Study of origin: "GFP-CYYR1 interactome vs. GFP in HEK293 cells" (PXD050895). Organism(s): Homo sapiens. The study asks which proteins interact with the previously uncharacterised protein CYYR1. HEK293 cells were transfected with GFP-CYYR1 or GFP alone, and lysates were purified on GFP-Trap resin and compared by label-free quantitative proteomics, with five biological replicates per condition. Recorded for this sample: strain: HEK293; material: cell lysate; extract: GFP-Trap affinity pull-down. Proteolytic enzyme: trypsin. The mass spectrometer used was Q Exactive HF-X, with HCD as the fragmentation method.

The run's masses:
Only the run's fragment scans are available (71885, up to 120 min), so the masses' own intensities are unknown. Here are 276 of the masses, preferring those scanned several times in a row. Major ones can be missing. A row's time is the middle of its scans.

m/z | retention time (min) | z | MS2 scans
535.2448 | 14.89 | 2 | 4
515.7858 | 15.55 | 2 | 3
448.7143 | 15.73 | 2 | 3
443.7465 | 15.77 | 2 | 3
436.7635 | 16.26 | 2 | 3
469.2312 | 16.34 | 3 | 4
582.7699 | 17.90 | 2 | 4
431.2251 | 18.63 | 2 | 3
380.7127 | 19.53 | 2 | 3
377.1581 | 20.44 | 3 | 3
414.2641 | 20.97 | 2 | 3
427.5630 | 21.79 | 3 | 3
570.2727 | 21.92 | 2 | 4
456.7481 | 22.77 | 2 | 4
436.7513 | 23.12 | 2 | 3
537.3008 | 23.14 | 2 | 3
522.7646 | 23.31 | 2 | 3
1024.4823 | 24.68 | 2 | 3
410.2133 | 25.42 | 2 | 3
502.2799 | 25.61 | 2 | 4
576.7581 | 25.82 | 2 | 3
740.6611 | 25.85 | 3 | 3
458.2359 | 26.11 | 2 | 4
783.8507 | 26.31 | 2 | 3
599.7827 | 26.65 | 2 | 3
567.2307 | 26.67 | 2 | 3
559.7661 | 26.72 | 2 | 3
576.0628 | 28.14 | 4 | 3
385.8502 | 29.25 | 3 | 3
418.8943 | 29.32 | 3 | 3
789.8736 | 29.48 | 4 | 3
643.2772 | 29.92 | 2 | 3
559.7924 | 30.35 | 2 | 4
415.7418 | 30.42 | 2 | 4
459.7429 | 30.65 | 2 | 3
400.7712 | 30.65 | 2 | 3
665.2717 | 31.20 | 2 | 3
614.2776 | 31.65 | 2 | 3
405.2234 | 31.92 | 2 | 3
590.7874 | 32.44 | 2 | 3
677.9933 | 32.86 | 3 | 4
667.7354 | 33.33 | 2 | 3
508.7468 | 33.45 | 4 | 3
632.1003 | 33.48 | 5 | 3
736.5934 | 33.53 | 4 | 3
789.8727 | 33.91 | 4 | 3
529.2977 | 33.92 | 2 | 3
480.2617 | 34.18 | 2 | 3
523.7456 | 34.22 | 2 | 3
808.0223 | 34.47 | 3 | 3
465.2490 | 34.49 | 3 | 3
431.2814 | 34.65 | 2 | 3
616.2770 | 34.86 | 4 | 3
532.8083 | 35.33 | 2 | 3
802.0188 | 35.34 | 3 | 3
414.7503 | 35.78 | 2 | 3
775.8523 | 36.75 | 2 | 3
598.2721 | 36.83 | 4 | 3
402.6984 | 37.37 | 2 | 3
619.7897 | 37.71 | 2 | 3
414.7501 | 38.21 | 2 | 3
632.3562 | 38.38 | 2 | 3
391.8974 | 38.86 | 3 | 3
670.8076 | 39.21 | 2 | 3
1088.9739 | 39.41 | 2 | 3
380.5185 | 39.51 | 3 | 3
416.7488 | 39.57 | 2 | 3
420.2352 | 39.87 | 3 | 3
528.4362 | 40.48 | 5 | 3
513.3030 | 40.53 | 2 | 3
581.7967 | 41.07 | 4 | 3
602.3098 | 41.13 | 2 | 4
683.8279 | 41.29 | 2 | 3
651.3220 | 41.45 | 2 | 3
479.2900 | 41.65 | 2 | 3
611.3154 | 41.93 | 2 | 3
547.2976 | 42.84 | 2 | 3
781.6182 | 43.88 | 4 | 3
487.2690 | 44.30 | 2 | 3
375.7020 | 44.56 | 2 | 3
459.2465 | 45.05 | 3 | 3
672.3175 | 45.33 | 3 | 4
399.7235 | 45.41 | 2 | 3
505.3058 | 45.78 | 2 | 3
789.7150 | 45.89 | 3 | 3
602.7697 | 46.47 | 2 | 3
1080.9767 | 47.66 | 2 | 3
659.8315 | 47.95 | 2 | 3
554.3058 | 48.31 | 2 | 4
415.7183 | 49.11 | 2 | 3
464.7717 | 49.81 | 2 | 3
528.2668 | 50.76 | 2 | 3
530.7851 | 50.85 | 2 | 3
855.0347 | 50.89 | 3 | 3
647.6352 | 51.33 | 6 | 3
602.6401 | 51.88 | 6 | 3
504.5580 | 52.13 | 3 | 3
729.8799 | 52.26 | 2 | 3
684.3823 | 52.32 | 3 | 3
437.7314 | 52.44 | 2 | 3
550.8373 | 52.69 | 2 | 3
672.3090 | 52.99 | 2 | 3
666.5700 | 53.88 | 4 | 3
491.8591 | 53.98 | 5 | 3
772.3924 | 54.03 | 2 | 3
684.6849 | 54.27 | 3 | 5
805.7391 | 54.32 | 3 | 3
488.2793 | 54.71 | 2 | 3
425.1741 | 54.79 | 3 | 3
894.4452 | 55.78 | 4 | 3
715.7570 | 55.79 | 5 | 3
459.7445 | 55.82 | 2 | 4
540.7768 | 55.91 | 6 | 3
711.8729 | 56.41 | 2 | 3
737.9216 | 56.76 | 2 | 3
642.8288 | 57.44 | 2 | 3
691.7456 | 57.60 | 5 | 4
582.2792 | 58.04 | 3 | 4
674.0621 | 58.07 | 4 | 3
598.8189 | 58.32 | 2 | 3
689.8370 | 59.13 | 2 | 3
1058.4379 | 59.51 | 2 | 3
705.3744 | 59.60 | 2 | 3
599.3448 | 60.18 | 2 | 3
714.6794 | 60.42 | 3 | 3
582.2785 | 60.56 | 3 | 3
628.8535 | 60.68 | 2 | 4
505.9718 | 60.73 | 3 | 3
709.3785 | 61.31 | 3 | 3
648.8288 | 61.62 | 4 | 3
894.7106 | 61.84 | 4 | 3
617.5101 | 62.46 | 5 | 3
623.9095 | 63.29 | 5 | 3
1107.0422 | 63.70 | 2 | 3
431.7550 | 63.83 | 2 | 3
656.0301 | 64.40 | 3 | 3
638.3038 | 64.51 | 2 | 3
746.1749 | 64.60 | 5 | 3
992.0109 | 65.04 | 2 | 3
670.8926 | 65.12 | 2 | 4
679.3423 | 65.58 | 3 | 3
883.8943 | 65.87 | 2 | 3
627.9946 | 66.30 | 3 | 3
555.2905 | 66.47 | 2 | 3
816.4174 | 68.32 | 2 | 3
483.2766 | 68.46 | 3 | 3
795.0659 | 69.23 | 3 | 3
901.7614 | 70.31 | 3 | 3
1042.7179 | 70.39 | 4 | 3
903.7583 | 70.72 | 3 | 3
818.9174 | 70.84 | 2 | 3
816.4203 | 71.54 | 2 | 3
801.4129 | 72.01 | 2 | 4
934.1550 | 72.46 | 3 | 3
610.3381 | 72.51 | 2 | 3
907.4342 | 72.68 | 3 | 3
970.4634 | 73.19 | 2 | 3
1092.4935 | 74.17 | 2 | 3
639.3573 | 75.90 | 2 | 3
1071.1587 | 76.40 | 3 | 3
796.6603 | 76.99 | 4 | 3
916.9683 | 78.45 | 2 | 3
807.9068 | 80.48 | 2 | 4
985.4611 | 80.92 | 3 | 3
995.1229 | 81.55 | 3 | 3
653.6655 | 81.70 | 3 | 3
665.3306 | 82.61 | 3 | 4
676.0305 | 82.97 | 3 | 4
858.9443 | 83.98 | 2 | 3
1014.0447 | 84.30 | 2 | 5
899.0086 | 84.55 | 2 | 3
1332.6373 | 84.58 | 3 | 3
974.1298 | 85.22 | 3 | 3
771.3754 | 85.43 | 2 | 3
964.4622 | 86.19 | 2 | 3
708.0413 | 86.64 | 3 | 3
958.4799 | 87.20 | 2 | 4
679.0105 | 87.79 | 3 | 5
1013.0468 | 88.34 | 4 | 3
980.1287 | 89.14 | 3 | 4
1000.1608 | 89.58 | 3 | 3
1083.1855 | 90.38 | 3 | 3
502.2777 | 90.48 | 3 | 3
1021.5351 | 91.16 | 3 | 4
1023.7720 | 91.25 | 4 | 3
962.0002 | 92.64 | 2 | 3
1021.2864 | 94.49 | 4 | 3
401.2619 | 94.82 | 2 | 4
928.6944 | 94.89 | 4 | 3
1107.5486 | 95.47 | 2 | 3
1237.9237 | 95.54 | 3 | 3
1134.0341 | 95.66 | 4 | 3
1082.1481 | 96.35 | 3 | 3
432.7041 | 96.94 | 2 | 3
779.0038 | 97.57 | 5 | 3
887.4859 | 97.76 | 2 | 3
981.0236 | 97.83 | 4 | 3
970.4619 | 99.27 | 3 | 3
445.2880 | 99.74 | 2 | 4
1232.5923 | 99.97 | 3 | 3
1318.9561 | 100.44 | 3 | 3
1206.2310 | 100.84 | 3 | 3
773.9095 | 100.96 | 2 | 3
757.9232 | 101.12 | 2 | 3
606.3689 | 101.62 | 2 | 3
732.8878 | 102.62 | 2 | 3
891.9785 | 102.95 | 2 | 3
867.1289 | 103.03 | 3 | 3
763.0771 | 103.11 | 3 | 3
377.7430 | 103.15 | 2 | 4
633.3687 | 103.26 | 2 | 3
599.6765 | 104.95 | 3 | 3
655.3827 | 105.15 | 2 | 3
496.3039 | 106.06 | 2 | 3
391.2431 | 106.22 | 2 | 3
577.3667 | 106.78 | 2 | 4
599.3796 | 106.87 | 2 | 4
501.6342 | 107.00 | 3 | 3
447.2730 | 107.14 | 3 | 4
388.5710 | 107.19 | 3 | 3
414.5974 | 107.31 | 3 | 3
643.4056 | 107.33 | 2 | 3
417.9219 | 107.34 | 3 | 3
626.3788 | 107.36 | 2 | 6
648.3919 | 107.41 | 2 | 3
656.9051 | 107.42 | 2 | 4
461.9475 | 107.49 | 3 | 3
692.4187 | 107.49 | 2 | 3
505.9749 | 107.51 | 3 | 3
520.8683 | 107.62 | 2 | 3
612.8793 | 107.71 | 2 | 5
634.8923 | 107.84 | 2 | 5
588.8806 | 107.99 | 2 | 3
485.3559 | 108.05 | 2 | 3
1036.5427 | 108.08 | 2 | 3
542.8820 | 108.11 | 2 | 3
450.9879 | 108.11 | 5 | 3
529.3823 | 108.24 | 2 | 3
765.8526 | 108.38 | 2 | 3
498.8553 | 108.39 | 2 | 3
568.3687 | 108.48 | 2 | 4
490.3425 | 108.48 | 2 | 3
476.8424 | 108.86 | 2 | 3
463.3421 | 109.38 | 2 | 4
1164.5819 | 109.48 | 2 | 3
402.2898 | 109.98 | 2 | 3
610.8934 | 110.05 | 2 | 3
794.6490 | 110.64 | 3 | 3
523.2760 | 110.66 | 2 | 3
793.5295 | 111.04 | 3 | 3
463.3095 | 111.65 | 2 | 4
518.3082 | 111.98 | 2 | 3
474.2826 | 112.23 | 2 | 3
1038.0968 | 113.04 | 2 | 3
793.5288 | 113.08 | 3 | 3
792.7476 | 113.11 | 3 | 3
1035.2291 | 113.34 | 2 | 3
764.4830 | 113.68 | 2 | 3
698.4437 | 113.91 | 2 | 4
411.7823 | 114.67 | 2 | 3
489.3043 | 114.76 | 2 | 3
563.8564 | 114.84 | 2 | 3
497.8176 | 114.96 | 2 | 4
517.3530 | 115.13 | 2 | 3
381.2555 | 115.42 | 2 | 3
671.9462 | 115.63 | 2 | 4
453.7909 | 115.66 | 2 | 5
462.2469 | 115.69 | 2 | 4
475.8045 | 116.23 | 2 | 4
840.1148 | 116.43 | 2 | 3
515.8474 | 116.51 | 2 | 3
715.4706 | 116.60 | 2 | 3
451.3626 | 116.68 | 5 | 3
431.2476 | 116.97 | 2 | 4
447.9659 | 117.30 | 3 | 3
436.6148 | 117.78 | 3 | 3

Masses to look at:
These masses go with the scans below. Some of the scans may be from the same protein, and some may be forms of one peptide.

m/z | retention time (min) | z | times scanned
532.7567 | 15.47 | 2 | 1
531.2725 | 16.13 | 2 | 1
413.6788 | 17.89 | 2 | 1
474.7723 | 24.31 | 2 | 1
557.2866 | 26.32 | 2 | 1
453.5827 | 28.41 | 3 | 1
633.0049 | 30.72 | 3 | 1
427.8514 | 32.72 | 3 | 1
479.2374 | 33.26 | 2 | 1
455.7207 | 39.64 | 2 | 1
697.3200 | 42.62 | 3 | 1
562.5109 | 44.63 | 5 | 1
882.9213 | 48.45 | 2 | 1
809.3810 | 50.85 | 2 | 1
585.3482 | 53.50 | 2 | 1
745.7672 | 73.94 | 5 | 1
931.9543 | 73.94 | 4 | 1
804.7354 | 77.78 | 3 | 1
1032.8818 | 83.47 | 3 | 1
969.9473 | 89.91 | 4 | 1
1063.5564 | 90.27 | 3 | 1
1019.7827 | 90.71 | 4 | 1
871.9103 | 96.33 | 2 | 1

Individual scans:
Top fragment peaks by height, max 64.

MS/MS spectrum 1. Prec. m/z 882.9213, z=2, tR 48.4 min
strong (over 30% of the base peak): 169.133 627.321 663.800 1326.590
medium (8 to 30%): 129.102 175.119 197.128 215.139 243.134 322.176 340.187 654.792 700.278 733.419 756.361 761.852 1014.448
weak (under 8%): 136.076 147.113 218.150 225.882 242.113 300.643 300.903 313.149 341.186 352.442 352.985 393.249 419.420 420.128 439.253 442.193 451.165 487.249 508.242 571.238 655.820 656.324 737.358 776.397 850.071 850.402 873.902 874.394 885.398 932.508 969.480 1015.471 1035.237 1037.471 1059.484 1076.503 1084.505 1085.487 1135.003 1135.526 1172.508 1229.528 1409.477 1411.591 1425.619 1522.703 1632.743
Interpretation: ELPVPGSAEEEPPSGGGR
Est. probability: 0.99
Protein: Intron Large complex component GCFC2 (GCFC2, P16383)
Fragment annotation: 169.13 -> int(PV-CO) | 175.12 -> y1 | 197.13 -> int(PV) | 215.14 -> a2 | 242.11 -> int(PGS) | 243.13 -> b2 | 313.15 -> int(PGSA) | 322.18 -> b3-H2O | 340.19 -> b3 | 439.25 -> b4 | 442.19 -> int(PGSAE) | 571.24 -> int(PGSAEE) | 627.32 -> y7 | 654.79 -> y14-H2O++ | 663.80 -> y14++ | 756.36 -> y8 | 761.85 -> y16++ | 885.40 -> y9 | 1014.45 -> y10 | 1085.49 -> y11 | 1172.51 -> y12 | 1229.53 -> y13 | 1326.59 -> y14 | 1522.70 -> y16

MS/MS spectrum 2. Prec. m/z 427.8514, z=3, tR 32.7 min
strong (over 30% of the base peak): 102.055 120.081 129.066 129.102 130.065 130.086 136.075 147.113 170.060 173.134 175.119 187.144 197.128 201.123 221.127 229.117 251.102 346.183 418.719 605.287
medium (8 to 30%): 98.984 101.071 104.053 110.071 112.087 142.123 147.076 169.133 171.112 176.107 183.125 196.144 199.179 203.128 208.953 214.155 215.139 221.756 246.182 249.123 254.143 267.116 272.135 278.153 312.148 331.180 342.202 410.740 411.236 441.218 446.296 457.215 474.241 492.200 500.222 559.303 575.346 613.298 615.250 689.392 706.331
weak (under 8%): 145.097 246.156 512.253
Interpretation: no peptide assigned

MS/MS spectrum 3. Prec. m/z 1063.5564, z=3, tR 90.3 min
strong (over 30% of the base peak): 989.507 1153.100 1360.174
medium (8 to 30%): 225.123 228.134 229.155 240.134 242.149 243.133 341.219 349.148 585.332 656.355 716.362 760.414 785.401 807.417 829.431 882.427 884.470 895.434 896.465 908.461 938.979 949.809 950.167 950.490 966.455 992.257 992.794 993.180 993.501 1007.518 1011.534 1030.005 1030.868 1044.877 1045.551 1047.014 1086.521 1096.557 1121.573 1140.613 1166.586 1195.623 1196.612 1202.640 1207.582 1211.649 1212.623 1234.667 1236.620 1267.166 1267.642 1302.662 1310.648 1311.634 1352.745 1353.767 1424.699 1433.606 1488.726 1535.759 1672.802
Interpretation: VLEKDAEVIVDWRPLDDALDSSSILYAR
Est. probability: 0.90
Protein: TBC1 domain family member 15 (TBC1D15, Q8TC07)
Fragment annotation: 585.33 -> b5 | 656.36 -> b6 | 785.40 -> b7 | 884.47 -> b8 | 896.47 -> y16++ | 989.51 -> y17++ | 993.50 -> y9-H2O | 1047.01 -> y18++ | 1096.56 -> y19++ | 1153.10 -> y20++ | 1195.62 -> y11 | 1202.64 -> y21++ | 1211.65 -> b11 | 1267.17 -> y22++ | 1302.66 -> y23++ | 1310.65 -> y12 | 1360.17 -> y24++ | 1488.73 -> y26++

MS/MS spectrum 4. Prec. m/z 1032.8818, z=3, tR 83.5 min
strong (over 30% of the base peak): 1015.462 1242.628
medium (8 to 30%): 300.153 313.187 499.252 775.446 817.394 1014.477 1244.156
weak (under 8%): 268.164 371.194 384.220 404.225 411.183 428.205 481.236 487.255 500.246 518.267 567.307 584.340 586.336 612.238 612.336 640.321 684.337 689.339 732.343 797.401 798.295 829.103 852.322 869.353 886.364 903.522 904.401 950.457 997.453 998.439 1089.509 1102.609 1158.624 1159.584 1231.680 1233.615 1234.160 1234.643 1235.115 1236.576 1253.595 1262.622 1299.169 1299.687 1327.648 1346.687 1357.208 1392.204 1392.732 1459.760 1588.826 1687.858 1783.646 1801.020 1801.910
Interpretation: AQIADLPAGSSGN[+0.9840]ILVELDEAQKPYLVQR
Est. probability: 0.55
Other possibilities: AQIADLPAGSSGNILVELDEAQKPYLVQR as its M+1 isotope [0.10]
Protein: TATA-binding protein-associated factor 172 (BTAF1, O14981), if the peptide is right
Fragment annotation under the best match: 300.15 -> int(IAD) | 313.19 -> b3 | 384.22 -> b4 | 481.24 -> b5-H2O | 499.25 -> b5 | 584.34 -> a6 | 612.34 -> b6 | 775.45 -> y6 | 1231.68 -> y10 | 1234.16 -> y23-H2O++ | 1234.64 -> y23-NH3++ | 1299.69 -> y24++ | 1346.69 -> y11 | 1357.21 -> y25++ | 1392.73 -> y26++ | 1588.83 -> y13 | 1801.02 -> y15

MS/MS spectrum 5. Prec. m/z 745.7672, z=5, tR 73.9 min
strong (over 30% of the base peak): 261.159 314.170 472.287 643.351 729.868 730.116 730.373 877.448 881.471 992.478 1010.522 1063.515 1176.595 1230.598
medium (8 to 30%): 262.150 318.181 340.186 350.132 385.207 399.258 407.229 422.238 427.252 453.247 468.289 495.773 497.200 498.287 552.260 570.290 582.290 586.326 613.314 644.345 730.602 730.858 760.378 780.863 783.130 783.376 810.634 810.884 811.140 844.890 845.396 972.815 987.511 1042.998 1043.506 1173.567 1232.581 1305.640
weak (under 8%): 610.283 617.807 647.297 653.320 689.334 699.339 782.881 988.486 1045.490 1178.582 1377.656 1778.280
Interpretation: EGAPIEPDPPVSHWKPEAVQYYEDGARIEAAFR
Est. probability: 0.90
Protein: Serine/threonine-protein phosphatase PGAM5, mitochondrial (PGAM5, Q96HS1)
Fragment annotation: 495.77 -> y9++ | 617.81 -> y11++ | 699.34 -> y12++ | 780.86 -> y13++ | 844.89 -> y14++ | 845.40 -> y14++ 13C | 972.82 -> y25+++ | 1043.00 -> y18++ | 1043.51 -> y27+++
Probably co-isolated: ALEIADFSGNPLSR [z=2] - 262.15 -> y2 | 314.17 -> b3 | 427.25 -> b4 | 472.29 -> y4 | 498.29 -> b5 | 586.33 -> y5 | 613.31 -> b6 | 643.35 -> y6 | 730.37 -> y7 | 760.38 -> b7 | 877.45 -> y8 | 992.48 -> y9 | 1063.52 -> y10 | 1176.60 -> y11 | 1305.64 -> y12

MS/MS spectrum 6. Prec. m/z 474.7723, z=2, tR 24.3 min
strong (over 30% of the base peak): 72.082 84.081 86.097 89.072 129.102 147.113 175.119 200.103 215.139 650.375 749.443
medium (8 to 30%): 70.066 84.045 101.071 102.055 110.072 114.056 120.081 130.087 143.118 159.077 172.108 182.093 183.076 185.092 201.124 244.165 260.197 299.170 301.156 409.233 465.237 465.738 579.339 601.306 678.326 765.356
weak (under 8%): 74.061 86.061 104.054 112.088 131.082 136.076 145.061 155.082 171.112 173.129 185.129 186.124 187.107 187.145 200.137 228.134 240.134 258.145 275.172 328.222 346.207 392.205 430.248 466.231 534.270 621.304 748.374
Interpretation: AQVAGLPHR
Est. probability: 0.99
Protein: Intron Large complex component GCFC2 (GCFC2, P16383)
Fragment annotation: 70.07 -> immonium P | 72.08 -> immonium V | 84.05 -> immonium Q-NH3 | 86.10 -> immonium L/I | 101.07 -> immonium Q | 110.07 -> immonium H | 112.09 -> immonium R-NH3 | 143.12 -> int(VA-CO) | 171.11 -> int(VA) | 172.11 -> a2 | 175.12 -> y1 | 182.09 -> b2-H2O | 183.08 -> b2-NH3 | 200.10 -> b2 | 228.13 -> int(QV) | 299.17 -> b3 | 392.21 -> y3-NH3 | 409.23 -> y3 | 579.34 -> y5 | 650.38 -> y6 | 749.44 -> y7

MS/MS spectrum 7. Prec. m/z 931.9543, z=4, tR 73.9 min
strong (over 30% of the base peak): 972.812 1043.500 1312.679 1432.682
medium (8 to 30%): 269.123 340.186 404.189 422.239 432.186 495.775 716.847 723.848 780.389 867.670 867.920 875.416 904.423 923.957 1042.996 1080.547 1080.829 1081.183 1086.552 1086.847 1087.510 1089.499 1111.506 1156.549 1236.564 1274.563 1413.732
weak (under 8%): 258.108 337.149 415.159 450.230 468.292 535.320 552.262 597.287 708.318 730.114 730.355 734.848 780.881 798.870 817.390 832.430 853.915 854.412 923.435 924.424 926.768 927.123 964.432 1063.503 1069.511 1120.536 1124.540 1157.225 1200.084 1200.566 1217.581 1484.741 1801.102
Same neutral mass as scan 5, in a different charge state and at about the same time. Shared peaks include that scan's y9++, y13++, y18++, y25+++ and y27+++.
Interpretation: EGAPIEPDPPVSHWKPEAVQYYEDGARIEAAFR
Est. probability: 0.60
Protein: Serine/threonine-protein phosphatase PGAM5, mitochondrial (PGAM5, Q96HS1), if the peptide is right
Fragment annotation: 258.11 -> b3 | 337.15 -> b4-H2O | 340.19 -> int(PIE) | 450.23 -> b5-H2O | 495.78 -> y9++ | 552.26 -> int(PIEPD) | 597.29 -> b6 | 780.88 -> y13++ | 867.67 -> y30++++ | 867.92 -> y30++++ 13C | 972.81 -> y25+++ | 1043.00 -> y18++ | 1043.50 -> y27+++ | 1111.51 -> b30+++ | 1156.55 -> y30+++ | 1200.08 -> y20++ | 1217.58 -> y11-NH3
Probably co-isolated: NPGYPQSEGLLGECMIR [z=2] - 269.12 -> b3 | 432.19 -> b4 | 1120.54 -> y10 | 1432.68 -> y13

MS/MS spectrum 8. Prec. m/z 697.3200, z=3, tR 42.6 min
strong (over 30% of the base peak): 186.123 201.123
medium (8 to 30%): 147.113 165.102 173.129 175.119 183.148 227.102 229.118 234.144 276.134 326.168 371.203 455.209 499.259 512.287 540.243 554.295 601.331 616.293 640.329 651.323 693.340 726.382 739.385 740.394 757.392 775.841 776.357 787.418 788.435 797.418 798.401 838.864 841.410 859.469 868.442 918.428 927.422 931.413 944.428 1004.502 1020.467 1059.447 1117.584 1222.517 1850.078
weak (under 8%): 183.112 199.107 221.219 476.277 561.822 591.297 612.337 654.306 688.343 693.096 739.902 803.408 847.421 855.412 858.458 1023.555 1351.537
Interpretation: DIGKPEVEYDCDNLQHSK
Est. probability: 0.99
Protein: E3 ubiquitin-protein ligase TRIM33 (TRIM33, Q9UPN9)
Fragment annotation: 147.11 -> y1 | 199.11 -> b4-NH3++ | 201.12 -> a2 | 229.12 -> b2 | 234.14 -> y2 | 326.17 -> int(PEV) | 371.20 -> y3 | 455.21 -> int(PEVE) | 499.26 -> y4 | 612.34 -> y5 | 640.33 -> b6 | 726.38 -> y6 | 739.39 -> b7 | 838.86 -> y14++ | 841.41 -> y7 | 868.44 -> b8 | 931.41 -> y16++ | 944.43 -> y8 | 1059.45 -> y9 | 1222.52 -> y10 | 1351.54 -> y11

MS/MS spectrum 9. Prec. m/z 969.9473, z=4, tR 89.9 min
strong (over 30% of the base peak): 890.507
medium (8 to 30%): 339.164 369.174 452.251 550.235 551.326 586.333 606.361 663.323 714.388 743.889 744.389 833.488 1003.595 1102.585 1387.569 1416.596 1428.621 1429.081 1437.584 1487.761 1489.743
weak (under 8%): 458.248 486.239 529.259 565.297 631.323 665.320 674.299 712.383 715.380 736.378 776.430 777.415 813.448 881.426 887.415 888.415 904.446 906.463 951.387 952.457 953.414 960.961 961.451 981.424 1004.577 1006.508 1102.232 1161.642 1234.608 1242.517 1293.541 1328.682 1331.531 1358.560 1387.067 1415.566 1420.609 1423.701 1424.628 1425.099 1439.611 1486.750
Interpretation: [+42.0106]-MEEYAREPCPWRIVDDCGGAFTM[+15.9949]GTIGGGIFQAIK
Est. probability: 0.45
Other possibilities: [+42.0106]-M[+15.9949]EEYAREPCPWRIVDDCGGAFTMGTIGGGIFQAIK [0.15]
Protein: Mitochondrial import inner membrane translocase subunit Tim17-A (TIMM17A, Q99595), if the peptide is right
Fragment annotation under the best match: 606.36 -> y5 | 833.49 -> y8 | 890.51 -> y9 | 951.39 -> b7 | 1003.60 -> y10 | 1161.64 -> y12 | 1358.56 -> b23++ | 1387.07 -> b24++ | 1387.57 -> b24++ 13C | 1416.60 -> b11-H2O | 1428.62 -> b25-H2O++ | 1429.08 -> b25-NH3++ | 1437.58 -> b25++

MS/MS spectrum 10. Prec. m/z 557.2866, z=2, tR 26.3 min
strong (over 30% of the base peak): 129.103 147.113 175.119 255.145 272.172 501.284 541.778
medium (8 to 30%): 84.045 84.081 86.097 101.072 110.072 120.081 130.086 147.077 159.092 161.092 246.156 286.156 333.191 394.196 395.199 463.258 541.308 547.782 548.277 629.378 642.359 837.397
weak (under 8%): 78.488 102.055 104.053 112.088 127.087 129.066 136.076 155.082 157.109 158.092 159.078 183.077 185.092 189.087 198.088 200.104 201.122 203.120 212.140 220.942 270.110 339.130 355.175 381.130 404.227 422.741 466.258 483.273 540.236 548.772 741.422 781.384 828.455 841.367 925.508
Interpretation: [-17.0265]-QASSQKPAWK
Est. probability: 0.99
Protein: Integrin-linked kinase-associated serine/threonine phosphatase 2C (ILKAP, Q9H0C8)
Fragment annotation: 84.05 -> a1 | 84.08 -> immonium K-NH3 | 101.07 -> immonium Q | 129.10 -> y1-H2O | 130.09 -> y1-NH3 | 147.11 -> y1 | 155.08 -> a2 | 159.09 -> immonium W | 183.08 -> b2 | 270.11 -> b3 | 333.19 -> y2 | 339.13 -> b4-H2O | 355.18 -> int(PAW) | 404.23 -> y3 | 422.74 -> y7++ | 466.26 -> y8++ | 483.27 -> y4-H2O | 501.28 -> y4 | 548.28 -> precursor-H2O++ | 548.77 -> precursor-NH3++ | 629.38 -> y5 | 781.38 -> b8

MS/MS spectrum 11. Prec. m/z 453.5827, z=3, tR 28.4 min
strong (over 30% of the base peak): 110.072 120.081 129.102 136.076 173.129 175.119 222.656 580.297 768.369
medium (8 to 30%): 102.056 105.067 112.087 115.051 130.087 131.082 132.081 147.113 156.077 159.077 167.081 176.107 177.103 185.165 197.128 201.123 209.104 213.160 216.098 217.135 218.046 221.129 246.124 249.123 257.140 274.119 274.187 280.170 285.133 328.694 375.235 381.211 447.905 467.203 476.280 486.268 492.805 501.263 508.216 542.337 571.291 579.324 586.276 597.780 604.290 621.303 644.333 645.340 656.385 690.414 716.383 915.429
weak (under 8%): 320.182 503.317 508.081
Interpretation: RCGVTSVPDIRR
Est. probability: 0.90
Protein: Integrin-linked kinase-associated serine/threonine phosphatase 2C (ILKAP, Q9H0C8)
Fragment annotation: 112.09 -> immonium R-NH3 | 175.12 -> y1 | 222.66 -> y3++ | 280.17 -> y4++ | 320.18 -> y5-NH3++ | 328.69 -> y5++ | 447.91 -> precursor-NH3+++ | 586.28 -> b6-H2O | 604.29 -> b6 | 656.39 -> y5 | 915.43 -> b9

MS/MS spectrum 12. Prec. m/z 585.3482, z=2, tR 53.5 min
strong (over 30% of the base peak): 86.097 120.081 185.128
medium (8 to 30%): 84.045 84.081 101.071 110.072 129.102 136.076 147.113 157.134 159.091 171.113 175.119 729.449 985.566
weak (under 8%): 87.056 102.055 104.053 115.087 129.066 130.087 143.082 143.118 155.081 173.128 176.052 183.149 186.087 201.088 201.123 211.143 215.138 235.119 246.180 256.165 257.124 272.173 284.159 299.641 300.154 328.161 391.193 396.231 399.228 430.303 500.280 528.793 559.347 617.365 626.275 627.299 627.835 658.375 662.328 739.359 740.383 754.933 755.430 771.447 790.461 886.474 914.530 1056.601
Interpretation: IAAGQAVEAIVK
Est. probability: 0.99
Protein: TATA-binding protein-associated factor 172 (BTAF1, O14981)
Fragment annotation: 84.05 -> immonium E-H2O | 84.08 -> immonium K-NH3 | 86.10 -> immonium L/I | 101.07 -> immonium Q | 102.06 -> immonium E | 115.09 -> int(AA-CO) | 129.07 -> int(AG) | 129.10 -> y1-H2O | 130.09 -> y1-NH3 | 143.08 -> int(AA) | 143.12 -> int(AV-CO) | 147.11 -> y1 | 157.13 -> a2 | 171.11 -> int(AV) | 185.13 -> b2 | 186.09 -> int(GQ) | 201.09 -> int(EA) | 246.18 -> y2 | 256.17 -> b3 | 257.12 -> int(AGQ) | 300.15 -> int(AVE) | 328.16 -> int(AAGQ) | 430.30 -> y4 | 559.35 -> y5 | 729.45 -> y7 | 914.53 -> y9 | 985.57 -> y10 | 1056.60 -> y11

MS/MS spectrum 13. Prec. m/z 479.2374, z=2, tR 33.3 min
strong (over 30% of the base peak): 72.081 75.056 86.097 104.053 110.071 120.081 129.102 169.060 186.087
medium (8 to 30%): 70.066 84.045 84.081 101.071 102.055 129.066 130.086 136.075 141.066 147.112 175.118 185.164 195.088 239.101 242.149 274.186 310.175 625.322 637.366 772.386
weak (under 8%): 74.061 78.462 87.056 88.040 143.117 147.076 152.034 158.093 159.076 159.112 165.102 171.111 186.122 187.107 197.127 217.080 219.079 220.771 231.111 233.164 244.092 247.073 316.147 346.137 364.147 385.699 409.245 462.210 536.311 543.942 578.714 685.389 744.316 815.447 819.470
Interpretation: GQFSEVYK
Est. probability: 0.99
Protein: Serine/threonine-protein kinase Nek6 (NEK6, Q9HC98)
Fragment annotation: 72.08 -> immonium V | 84.05 -> immonium E-H2O | 84.08 -> immonium K-NH3 | 101.07 -> immonium Q | 102.06 -> immonium E | 120.08 -> immonium F | 129.10 -> y1-H2O | 130.09 -> y1-NH3 | 136.08 -> immonium Y | 147.11 -> y1 | 158.09 -> a2 | 169.06 -> b2-NH3 | 186.09 -> b2 | 310.18 -> y2 | 316.15 -> int(SEV) | 346.14 -> int(FSE-H2O) | 364.15 -> int(FSE) | 409.25 -> y3 | 625.32 -> y5 | 772.39 -> y6

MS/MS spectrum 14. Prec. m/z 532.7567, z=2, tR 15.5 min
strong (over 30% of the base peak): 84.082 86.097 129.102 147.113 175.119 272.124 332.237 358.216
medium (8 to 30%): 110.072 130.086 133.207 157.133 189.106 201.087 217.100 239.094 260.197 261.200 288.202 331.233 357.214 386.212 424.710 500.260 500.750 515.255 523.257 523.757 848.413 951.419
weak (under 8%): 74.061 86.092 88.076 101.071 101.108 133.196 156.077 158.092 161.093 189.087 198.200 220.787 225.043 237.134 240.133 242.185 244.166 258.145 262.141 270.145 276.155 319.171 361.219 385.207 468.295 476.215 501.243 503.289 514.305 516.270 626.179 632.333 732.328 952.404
Interpretation: ICSEEERAK
Est. probability: 0.98
Protein: MICOS complex subunit MIC19 (CHCHD3, Q9NX63)
Fragment annotation: 84.08 -> immonium K-NH3 | 86.10 -> immonium L/I | 101.11 -> immonium K | 129.10 -> y1-H2O | 130.09 -> y1-NH3 | 147.11 -> y1 | 189.11 -> a2 | 217.10 -> b2 | 424.71 -> y7++ | 476.22 -> y8++ | 503.29 -> y4 | 523.76 -> precursor-H2O++ | 632.33 -> y5 | 848.41 -> y7 | 951.42 -> y8

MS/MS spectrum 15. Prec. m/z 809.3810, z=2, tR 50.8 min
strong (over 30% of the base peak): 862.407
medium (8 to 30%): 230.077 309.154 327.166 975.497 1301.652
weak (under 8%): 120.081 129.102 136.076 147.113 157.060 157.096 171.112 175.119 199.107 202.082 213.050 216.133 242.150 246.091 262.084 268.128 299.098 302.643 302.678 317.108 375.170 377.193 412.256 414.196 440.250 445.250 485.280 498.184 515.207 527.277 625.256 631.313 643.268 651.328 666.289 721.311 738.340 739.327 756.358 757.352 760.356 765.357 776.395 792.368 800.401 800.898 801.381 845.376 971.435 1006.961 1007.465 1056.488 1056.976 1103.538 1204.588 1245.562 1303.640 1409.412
Interpretation: NDSPTQIPVSSDVCR
Est. probability: 0.99
Protein: TBC1 domain family member 15 (TBC1D15, Q8TC07)
Fragment annotation: 171.11 -> int(PT-CO) | 175.12 -> y1 | 199.11 -> int(PT) | 202.08 -> a2 | 213.05 -> b2-NH3 | 230.08 -> b2 | 242.15 -> int(QI) | 299.10 -> b3-H2O | 309.15 -> int(PTQ-H2O) | 317.11 -> b3 | 327.17 -> int(PTQ) | 377.19 -> y3 | 414.20 -> int(SPTQ) | 440.25 -> int(PTQI) | 498.18 -> b5-NH3 | 515.21 -> b5 | 625.26 -> b6-H2O | 643.27 -> b6 | 651.33 -> y12++ | 666.29 -> y6 | 738.34 -> b7-H2O | 739.33 -> b7-NH3 | 756.36 -> b7 | 765.36 -> y7 | 845.38 -> y8-NH3 | 862.41 -> y8 | 975.50 -> y9 | 1103.54 -> y10 | 1204.59 -> y11 | 1301.65 -> y12

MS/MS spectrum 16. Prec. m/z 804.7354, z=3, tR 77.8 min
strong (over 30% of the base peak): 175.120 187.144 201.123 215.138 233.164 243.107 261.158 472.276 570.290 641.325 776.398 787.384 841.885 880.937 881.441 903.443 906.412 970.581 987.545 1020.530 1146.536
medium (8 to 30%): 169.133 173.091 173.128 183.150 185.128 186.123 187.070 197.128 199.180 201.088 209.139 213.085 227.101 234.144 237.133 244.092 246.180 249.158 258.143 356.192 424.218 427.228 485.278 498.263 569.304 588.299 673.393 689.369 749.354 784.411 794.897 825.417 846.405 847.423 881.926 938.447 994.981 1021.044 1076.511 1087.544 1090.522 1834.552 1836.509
Interpretation: LFYLDPDAQKLDFSSAEPEVK
Est. probability: 0.90
Protein: Dedicator of cytokinesis protein 9 (DOCK9, Q9BZ29)
Fragment annotation: 233.16 -> a2 | 246.18 -> y2 | 261.16 -> b2 | 424.22 -> b3 | 472.28 -> y4 | 846.41 -> y8 | 880.94 -> y16++ | 881.44 -> y16++ 13C | 938.45 -> y17++ | 994.98 -> y18++ | 1076.51 -> y19++ | 1090.52 -> y10-H2O

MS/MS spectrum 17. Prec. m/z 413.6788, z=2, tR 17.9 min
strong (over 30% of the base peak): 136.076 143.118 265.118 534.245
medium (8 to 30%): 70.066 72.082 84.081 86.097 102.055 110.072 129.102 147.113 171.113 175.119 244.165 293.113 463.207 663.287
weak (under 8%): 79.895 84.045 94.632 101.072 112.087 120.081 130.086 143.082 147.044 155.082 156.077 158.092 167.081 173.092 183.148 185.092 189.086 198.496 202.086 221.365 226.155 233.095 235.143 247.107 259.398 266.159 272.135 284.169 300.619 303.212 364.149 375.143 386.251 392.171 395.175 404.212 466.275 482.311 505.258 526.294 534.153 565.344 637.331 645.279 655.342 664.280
Interpretation: YEAACNR
Est. probability: 0.99
Protein: Integrin-linked kinase-associated serine/threonine phosphatase 2C (ILKAP, Q9H0C8)
Fragment annotation: 84.05 -> immonium E-H2O | 102.06 -> immonium E | 112.09 -> immonium R-NH3 | 136.08 -> immonium Y | 143.08 -> int(AA) | 158.09 -> y1-NH3 | 175.12 -> y1 | 265.12 -> a2 | 272.14 -> y2-NH3 | 293.11 -> b2 | 364.15 -> b3 | 375.14 -> y3-NH3 | 392.17 -> y3 | 463.21 -> y4 | 534.25 -> y5 | 645.28 -> y6-H2O | 663.29 -> y6

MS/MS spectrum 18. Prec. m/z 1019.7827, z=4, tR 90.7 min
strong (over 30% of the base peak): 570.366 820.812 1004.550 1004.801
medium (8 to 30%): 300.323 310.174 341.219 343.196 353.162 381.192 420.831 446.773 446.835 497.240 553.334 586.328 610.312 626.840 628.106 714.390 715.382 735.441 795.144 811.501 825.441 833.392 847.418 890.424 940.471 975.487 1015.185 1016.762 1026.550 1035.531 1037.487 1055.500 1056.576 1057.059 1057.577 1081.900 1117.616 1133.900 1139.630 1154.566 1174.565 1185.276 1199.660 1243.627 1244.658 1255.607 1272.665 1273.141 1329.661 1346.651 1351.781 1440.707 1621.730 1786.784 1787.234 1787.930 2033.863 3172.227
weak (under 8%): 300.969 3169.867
Interpretation: unidentified

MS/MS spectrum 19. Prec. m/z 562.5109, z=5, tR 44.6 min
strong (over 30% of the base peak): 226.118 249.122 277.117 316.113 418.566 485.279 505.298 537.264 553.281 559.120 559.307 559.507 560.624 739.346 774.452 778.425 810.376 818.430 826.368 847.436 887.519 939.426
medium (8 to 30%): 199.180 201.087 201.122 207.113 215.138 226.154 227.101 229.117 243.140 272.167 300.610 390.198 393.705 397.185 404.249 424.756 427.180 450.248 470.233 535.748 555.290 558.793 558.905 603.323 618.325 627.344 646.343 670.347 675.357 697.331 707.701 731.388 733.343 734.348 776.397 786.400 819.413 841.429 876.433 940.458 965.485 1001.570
Interpretation: LLRIYDLNKPEAEPKEISGHTSGIK
Est. probability: 0.90
Protein: Serine-threonine kinase receptor-associated protein (STRAP, Q9Y3F4)
Fragment annotation: 199.18 -> a2 | 393.71 -> y8++ | 404.25 -> y4 | 418.57 -> y12+++ | 427.18 -> int(PEAE) | 450.25 -> y9++ | 505.30 -> y5 | 558.91 -> precursor-H2O^5 | 560.62 -> y16+++ | 603.32 -> y17+++ | 627.34 -> y12++ | 774.45 -> b6 | 778.43 -> b13++ | 786.40 -> y8 | 818.43 -> b14-NH3++ | 887.52 -> b7 | 1001.57 -> b8

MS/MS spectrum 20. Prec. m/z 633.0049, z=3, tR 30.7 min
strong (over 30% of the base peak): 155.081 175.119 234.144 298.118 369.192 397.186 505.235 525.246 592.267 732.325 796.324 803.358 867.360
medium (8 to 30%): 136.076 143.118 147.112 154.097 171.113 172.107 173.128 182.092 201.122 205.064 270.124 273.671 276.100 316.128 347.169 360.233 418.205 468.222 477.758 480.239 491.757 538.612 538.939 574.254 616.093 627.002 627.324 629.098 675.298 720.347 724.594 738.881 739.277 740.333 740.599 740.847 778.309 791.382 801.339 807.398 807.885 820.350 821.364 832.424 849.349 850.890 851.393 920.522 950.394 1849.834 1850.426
Interpretation: LGIHSALLDEKKDQDSK
Est. probability: 0.99
Protein: Glutaredoxin-related protein 5, mitochondrial (GLRX5, Q86SX6)
Fragment annotation: 143.12 -> a2 | 147.11 -> y1 | 171.11 -> b2 | 234.14 -> y2 | 480.24 -> y8-H2O++ | 538.61 -> y14+++ | 574.25 -> y5-H2O | 592.27 -> y5 | 627.00 -> precursor-H2O+++ | 627.32 -> precursor-NH3+++ | 720.35 -> y6 | 738.88 -> y13++ | 807.40 -> y14++ | 832.42 -> b15++ | 920.52 -> b9

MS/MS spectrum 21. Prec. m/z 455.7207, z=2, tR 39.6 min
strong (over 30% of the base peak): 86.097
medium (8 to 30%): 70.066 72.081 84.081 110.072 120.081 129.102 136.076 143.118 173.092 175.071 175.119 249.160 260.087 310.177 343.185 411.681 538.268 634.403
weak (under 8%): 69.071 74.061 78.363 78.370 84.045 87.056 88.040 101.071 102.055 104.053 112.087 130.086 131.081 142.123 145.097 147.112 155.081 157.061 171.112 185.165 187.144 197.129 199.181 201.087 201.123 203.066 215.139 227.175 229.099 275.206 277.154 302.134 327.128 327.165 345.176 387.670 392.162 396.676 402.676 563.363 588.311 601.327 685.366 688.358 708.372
Interpretation: SDGIPMYK
Est. probability: 0.99
Protein: Testin (TES, Q9UGI8)
Fragment annotation: 70.07 -> immonium P | 84.08 -> immonium K-NH3 | 86.10 -> immonium L/I | 88.04 -> immonium D | 104.05 -> immonium M | 129.10 -> y1-H2O | 130.09 -> y1-NH3 | 136.08 -> immonium Y | 143.12 -> int(GI-CO) | 147.11 -> y1 | 171.11 -> int(GI) | 175.07 -> a2 | 203.07 -> b2 | 229.10 -> int(PM) | 260.09 -> b3 | 310.18 -> y2 | 392.16 -> int(PMY) | 538.27 -> y4 | 708.37 -> y6

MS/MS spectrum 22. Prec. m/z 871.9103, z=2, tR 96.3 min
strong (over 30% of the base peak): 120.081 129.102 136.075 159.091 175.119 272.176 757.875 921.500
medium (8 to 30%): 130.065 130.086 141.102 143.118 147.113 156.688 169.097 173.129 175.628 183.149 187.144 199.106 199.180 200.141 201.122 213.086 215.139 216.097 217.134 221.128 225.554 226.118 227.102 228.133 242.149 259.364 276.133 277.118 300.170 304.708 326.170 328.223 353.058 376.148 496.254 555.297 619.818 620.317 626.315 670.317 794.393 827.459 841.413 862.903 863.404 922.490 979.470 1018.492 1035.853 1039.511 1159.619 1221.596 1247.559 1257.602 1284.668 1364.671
Interpretation: [+42.0106]-ADFEELRNMVSSFR
Est. probability: 0.90
Protein: E3 SUMO-protein ligase PIAS2 (PIAS2, O75928)
Fragment annotation: 120.08 -> immonium F | 175.12 -> y1 | 376.15 -> b3 | 496.25 -> y4 | 555.30 -> y9++ | 619.82 -> y10++ | 620.32 -> y10++ 13C | 757.88 -> y12++ | 862.90 -> precursor-H2O++ | 863.40 -> precursor-NH3++ | 979.47 -> y8-NH3 | 1221.60 -> y10-NH3 | 1247.56 -> b10

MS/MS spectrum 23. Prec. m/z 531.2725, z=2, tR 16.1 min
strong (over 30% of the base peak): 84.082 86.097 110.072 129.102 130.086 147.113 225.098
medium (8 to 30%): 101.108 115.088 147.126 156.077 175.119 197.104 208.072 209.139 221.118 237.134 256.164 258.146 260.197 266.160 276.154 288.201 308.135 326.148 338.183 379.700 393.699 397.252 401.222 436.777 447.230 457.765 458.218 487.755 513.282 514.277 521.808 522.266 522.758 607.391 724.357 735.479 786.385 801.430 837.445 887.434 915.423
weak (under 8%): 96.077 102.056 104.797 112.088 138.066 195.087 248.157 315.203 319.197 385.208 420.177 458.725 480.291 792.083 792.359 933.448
Interpretation: SHLREYEK
Est. probability: 0.98
Protein: Intron Large complex component GCFC2 (GCFC2, P16383)
Fragment annotation: 84.08 -> immonium K-NH3 | 86.10 -> immonium L/I | 101.11 -> immonium K | 102.06 -> immonium E | 110.07 -> immonium H | 112.09 -> immonium R-NH3 | 129.10 -> y1-H2O | 130.09 -> y1-NH3 | 147.11 -> y1 | 197.10 -> a2 | 225.10 -> b2 | 258.15 -> y2-H2O | 276.15 -> y2 | 338.18 -> b3 | 393.70 -> b6++ | 458.22 -> b7++ | 487.76 -> y7++ | 522.27 -> precursor-H2O++ | 522.76 -> precursor-NH3++ | 724.36 -> y5 | 786.39 -> b6 | 837.45 -> y6 | 887.43 -> a7 | 915.42 -> b7

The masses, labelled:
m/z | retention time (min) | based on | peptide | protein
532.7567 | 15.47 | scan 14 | ICSEEERAK | CHCHD3
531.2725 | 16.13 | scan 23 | SHLREYEK | GCFC2
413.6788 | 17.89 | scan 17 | YEAACNR | ILKAP
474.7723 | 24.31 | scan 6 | AQVAGLPHR | GCFC2
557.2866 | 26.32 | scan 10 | [-17.0265]-QASSQKPAWK | ILKAP
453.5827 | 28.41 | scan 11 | RCGVTSVPDIRR | ILKAP
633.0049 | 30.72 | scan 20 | LGIHSALLDEKKDQDSK | GLRX5
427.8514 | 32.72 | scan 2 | unlabelled | -
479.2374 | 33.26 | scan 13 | GQFSEVYK | NEK6
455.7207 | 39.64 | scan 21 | SDGIPMYK | TES
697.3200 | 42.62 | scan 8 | DIGKPEVEYDCDNLQHSK | TRIM33
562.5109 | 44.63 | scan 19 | LLRIYDLNKPEAEPKEISGHTSGIK | STRAP
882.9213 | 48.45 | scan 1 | ELPVPGSAEEEPPSGGGR | GCFC2
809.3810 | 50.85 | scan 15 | NDSPTQIPVSSDVCR | TBC1D15
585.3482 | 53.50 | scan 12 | IAAGQAVEAIVK | BTAF1
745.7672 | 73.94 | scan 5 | EGAPIEPDPPVSHWKPEAVQYYEDGARIEAAFR | PGAM5
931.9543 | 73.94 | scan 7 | EGAPIEPDPPVSHWKPEAVQYYEDGARIEAAFR (uncertain) | PGAM5, if the peptide is right
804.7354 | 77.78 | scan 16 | LFYLDPDAQKLDFSSAEPEVK | DOCK9
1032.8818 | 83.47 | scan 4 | AQIADLPAGSSGN[+0.9840]ILVELDEAQKPYLVQR (uncertain) | BTAF1, if the peptide is right
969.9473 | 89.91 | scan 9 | [+42.0106]-MEEYAREPCPWRIVDDCGGAFTM[+15.9949]GTIGGGIFQAIK (only a guess) | TIMM17A, if the peptide is right
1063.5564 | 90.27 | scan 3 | VLEKDAEVIVDWRPLDDALDSSSILYAR | TBC1D15
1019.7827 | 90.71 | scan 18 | unlabelled | -
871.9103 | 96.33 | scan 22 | [+42.0106]-ADFEELRNMVSSFR | PIAS2

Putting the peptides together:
- Scans 1, 6 and 23: 3 peptides of Intron Large complex component GCFC2 (GCFC2, P16383). These scans cover residues 34-60 and 288-295 of its 781 residues.
- Scans 3 and 15: 2 peptides of TBC1 domain family member 15 (TBC1D15, Q8TC07). These scans cover residues 40-67 and 673-687 of its 691 residues.
- Scans 10, 11 and 17: 3 peptides of Integrin-linked kinase-associated serine/threonine phosphatase 2C (ILKAP, Q9H0C8). These scans cover residues 205-214, 300-311 and 363-369 of its 392 residues.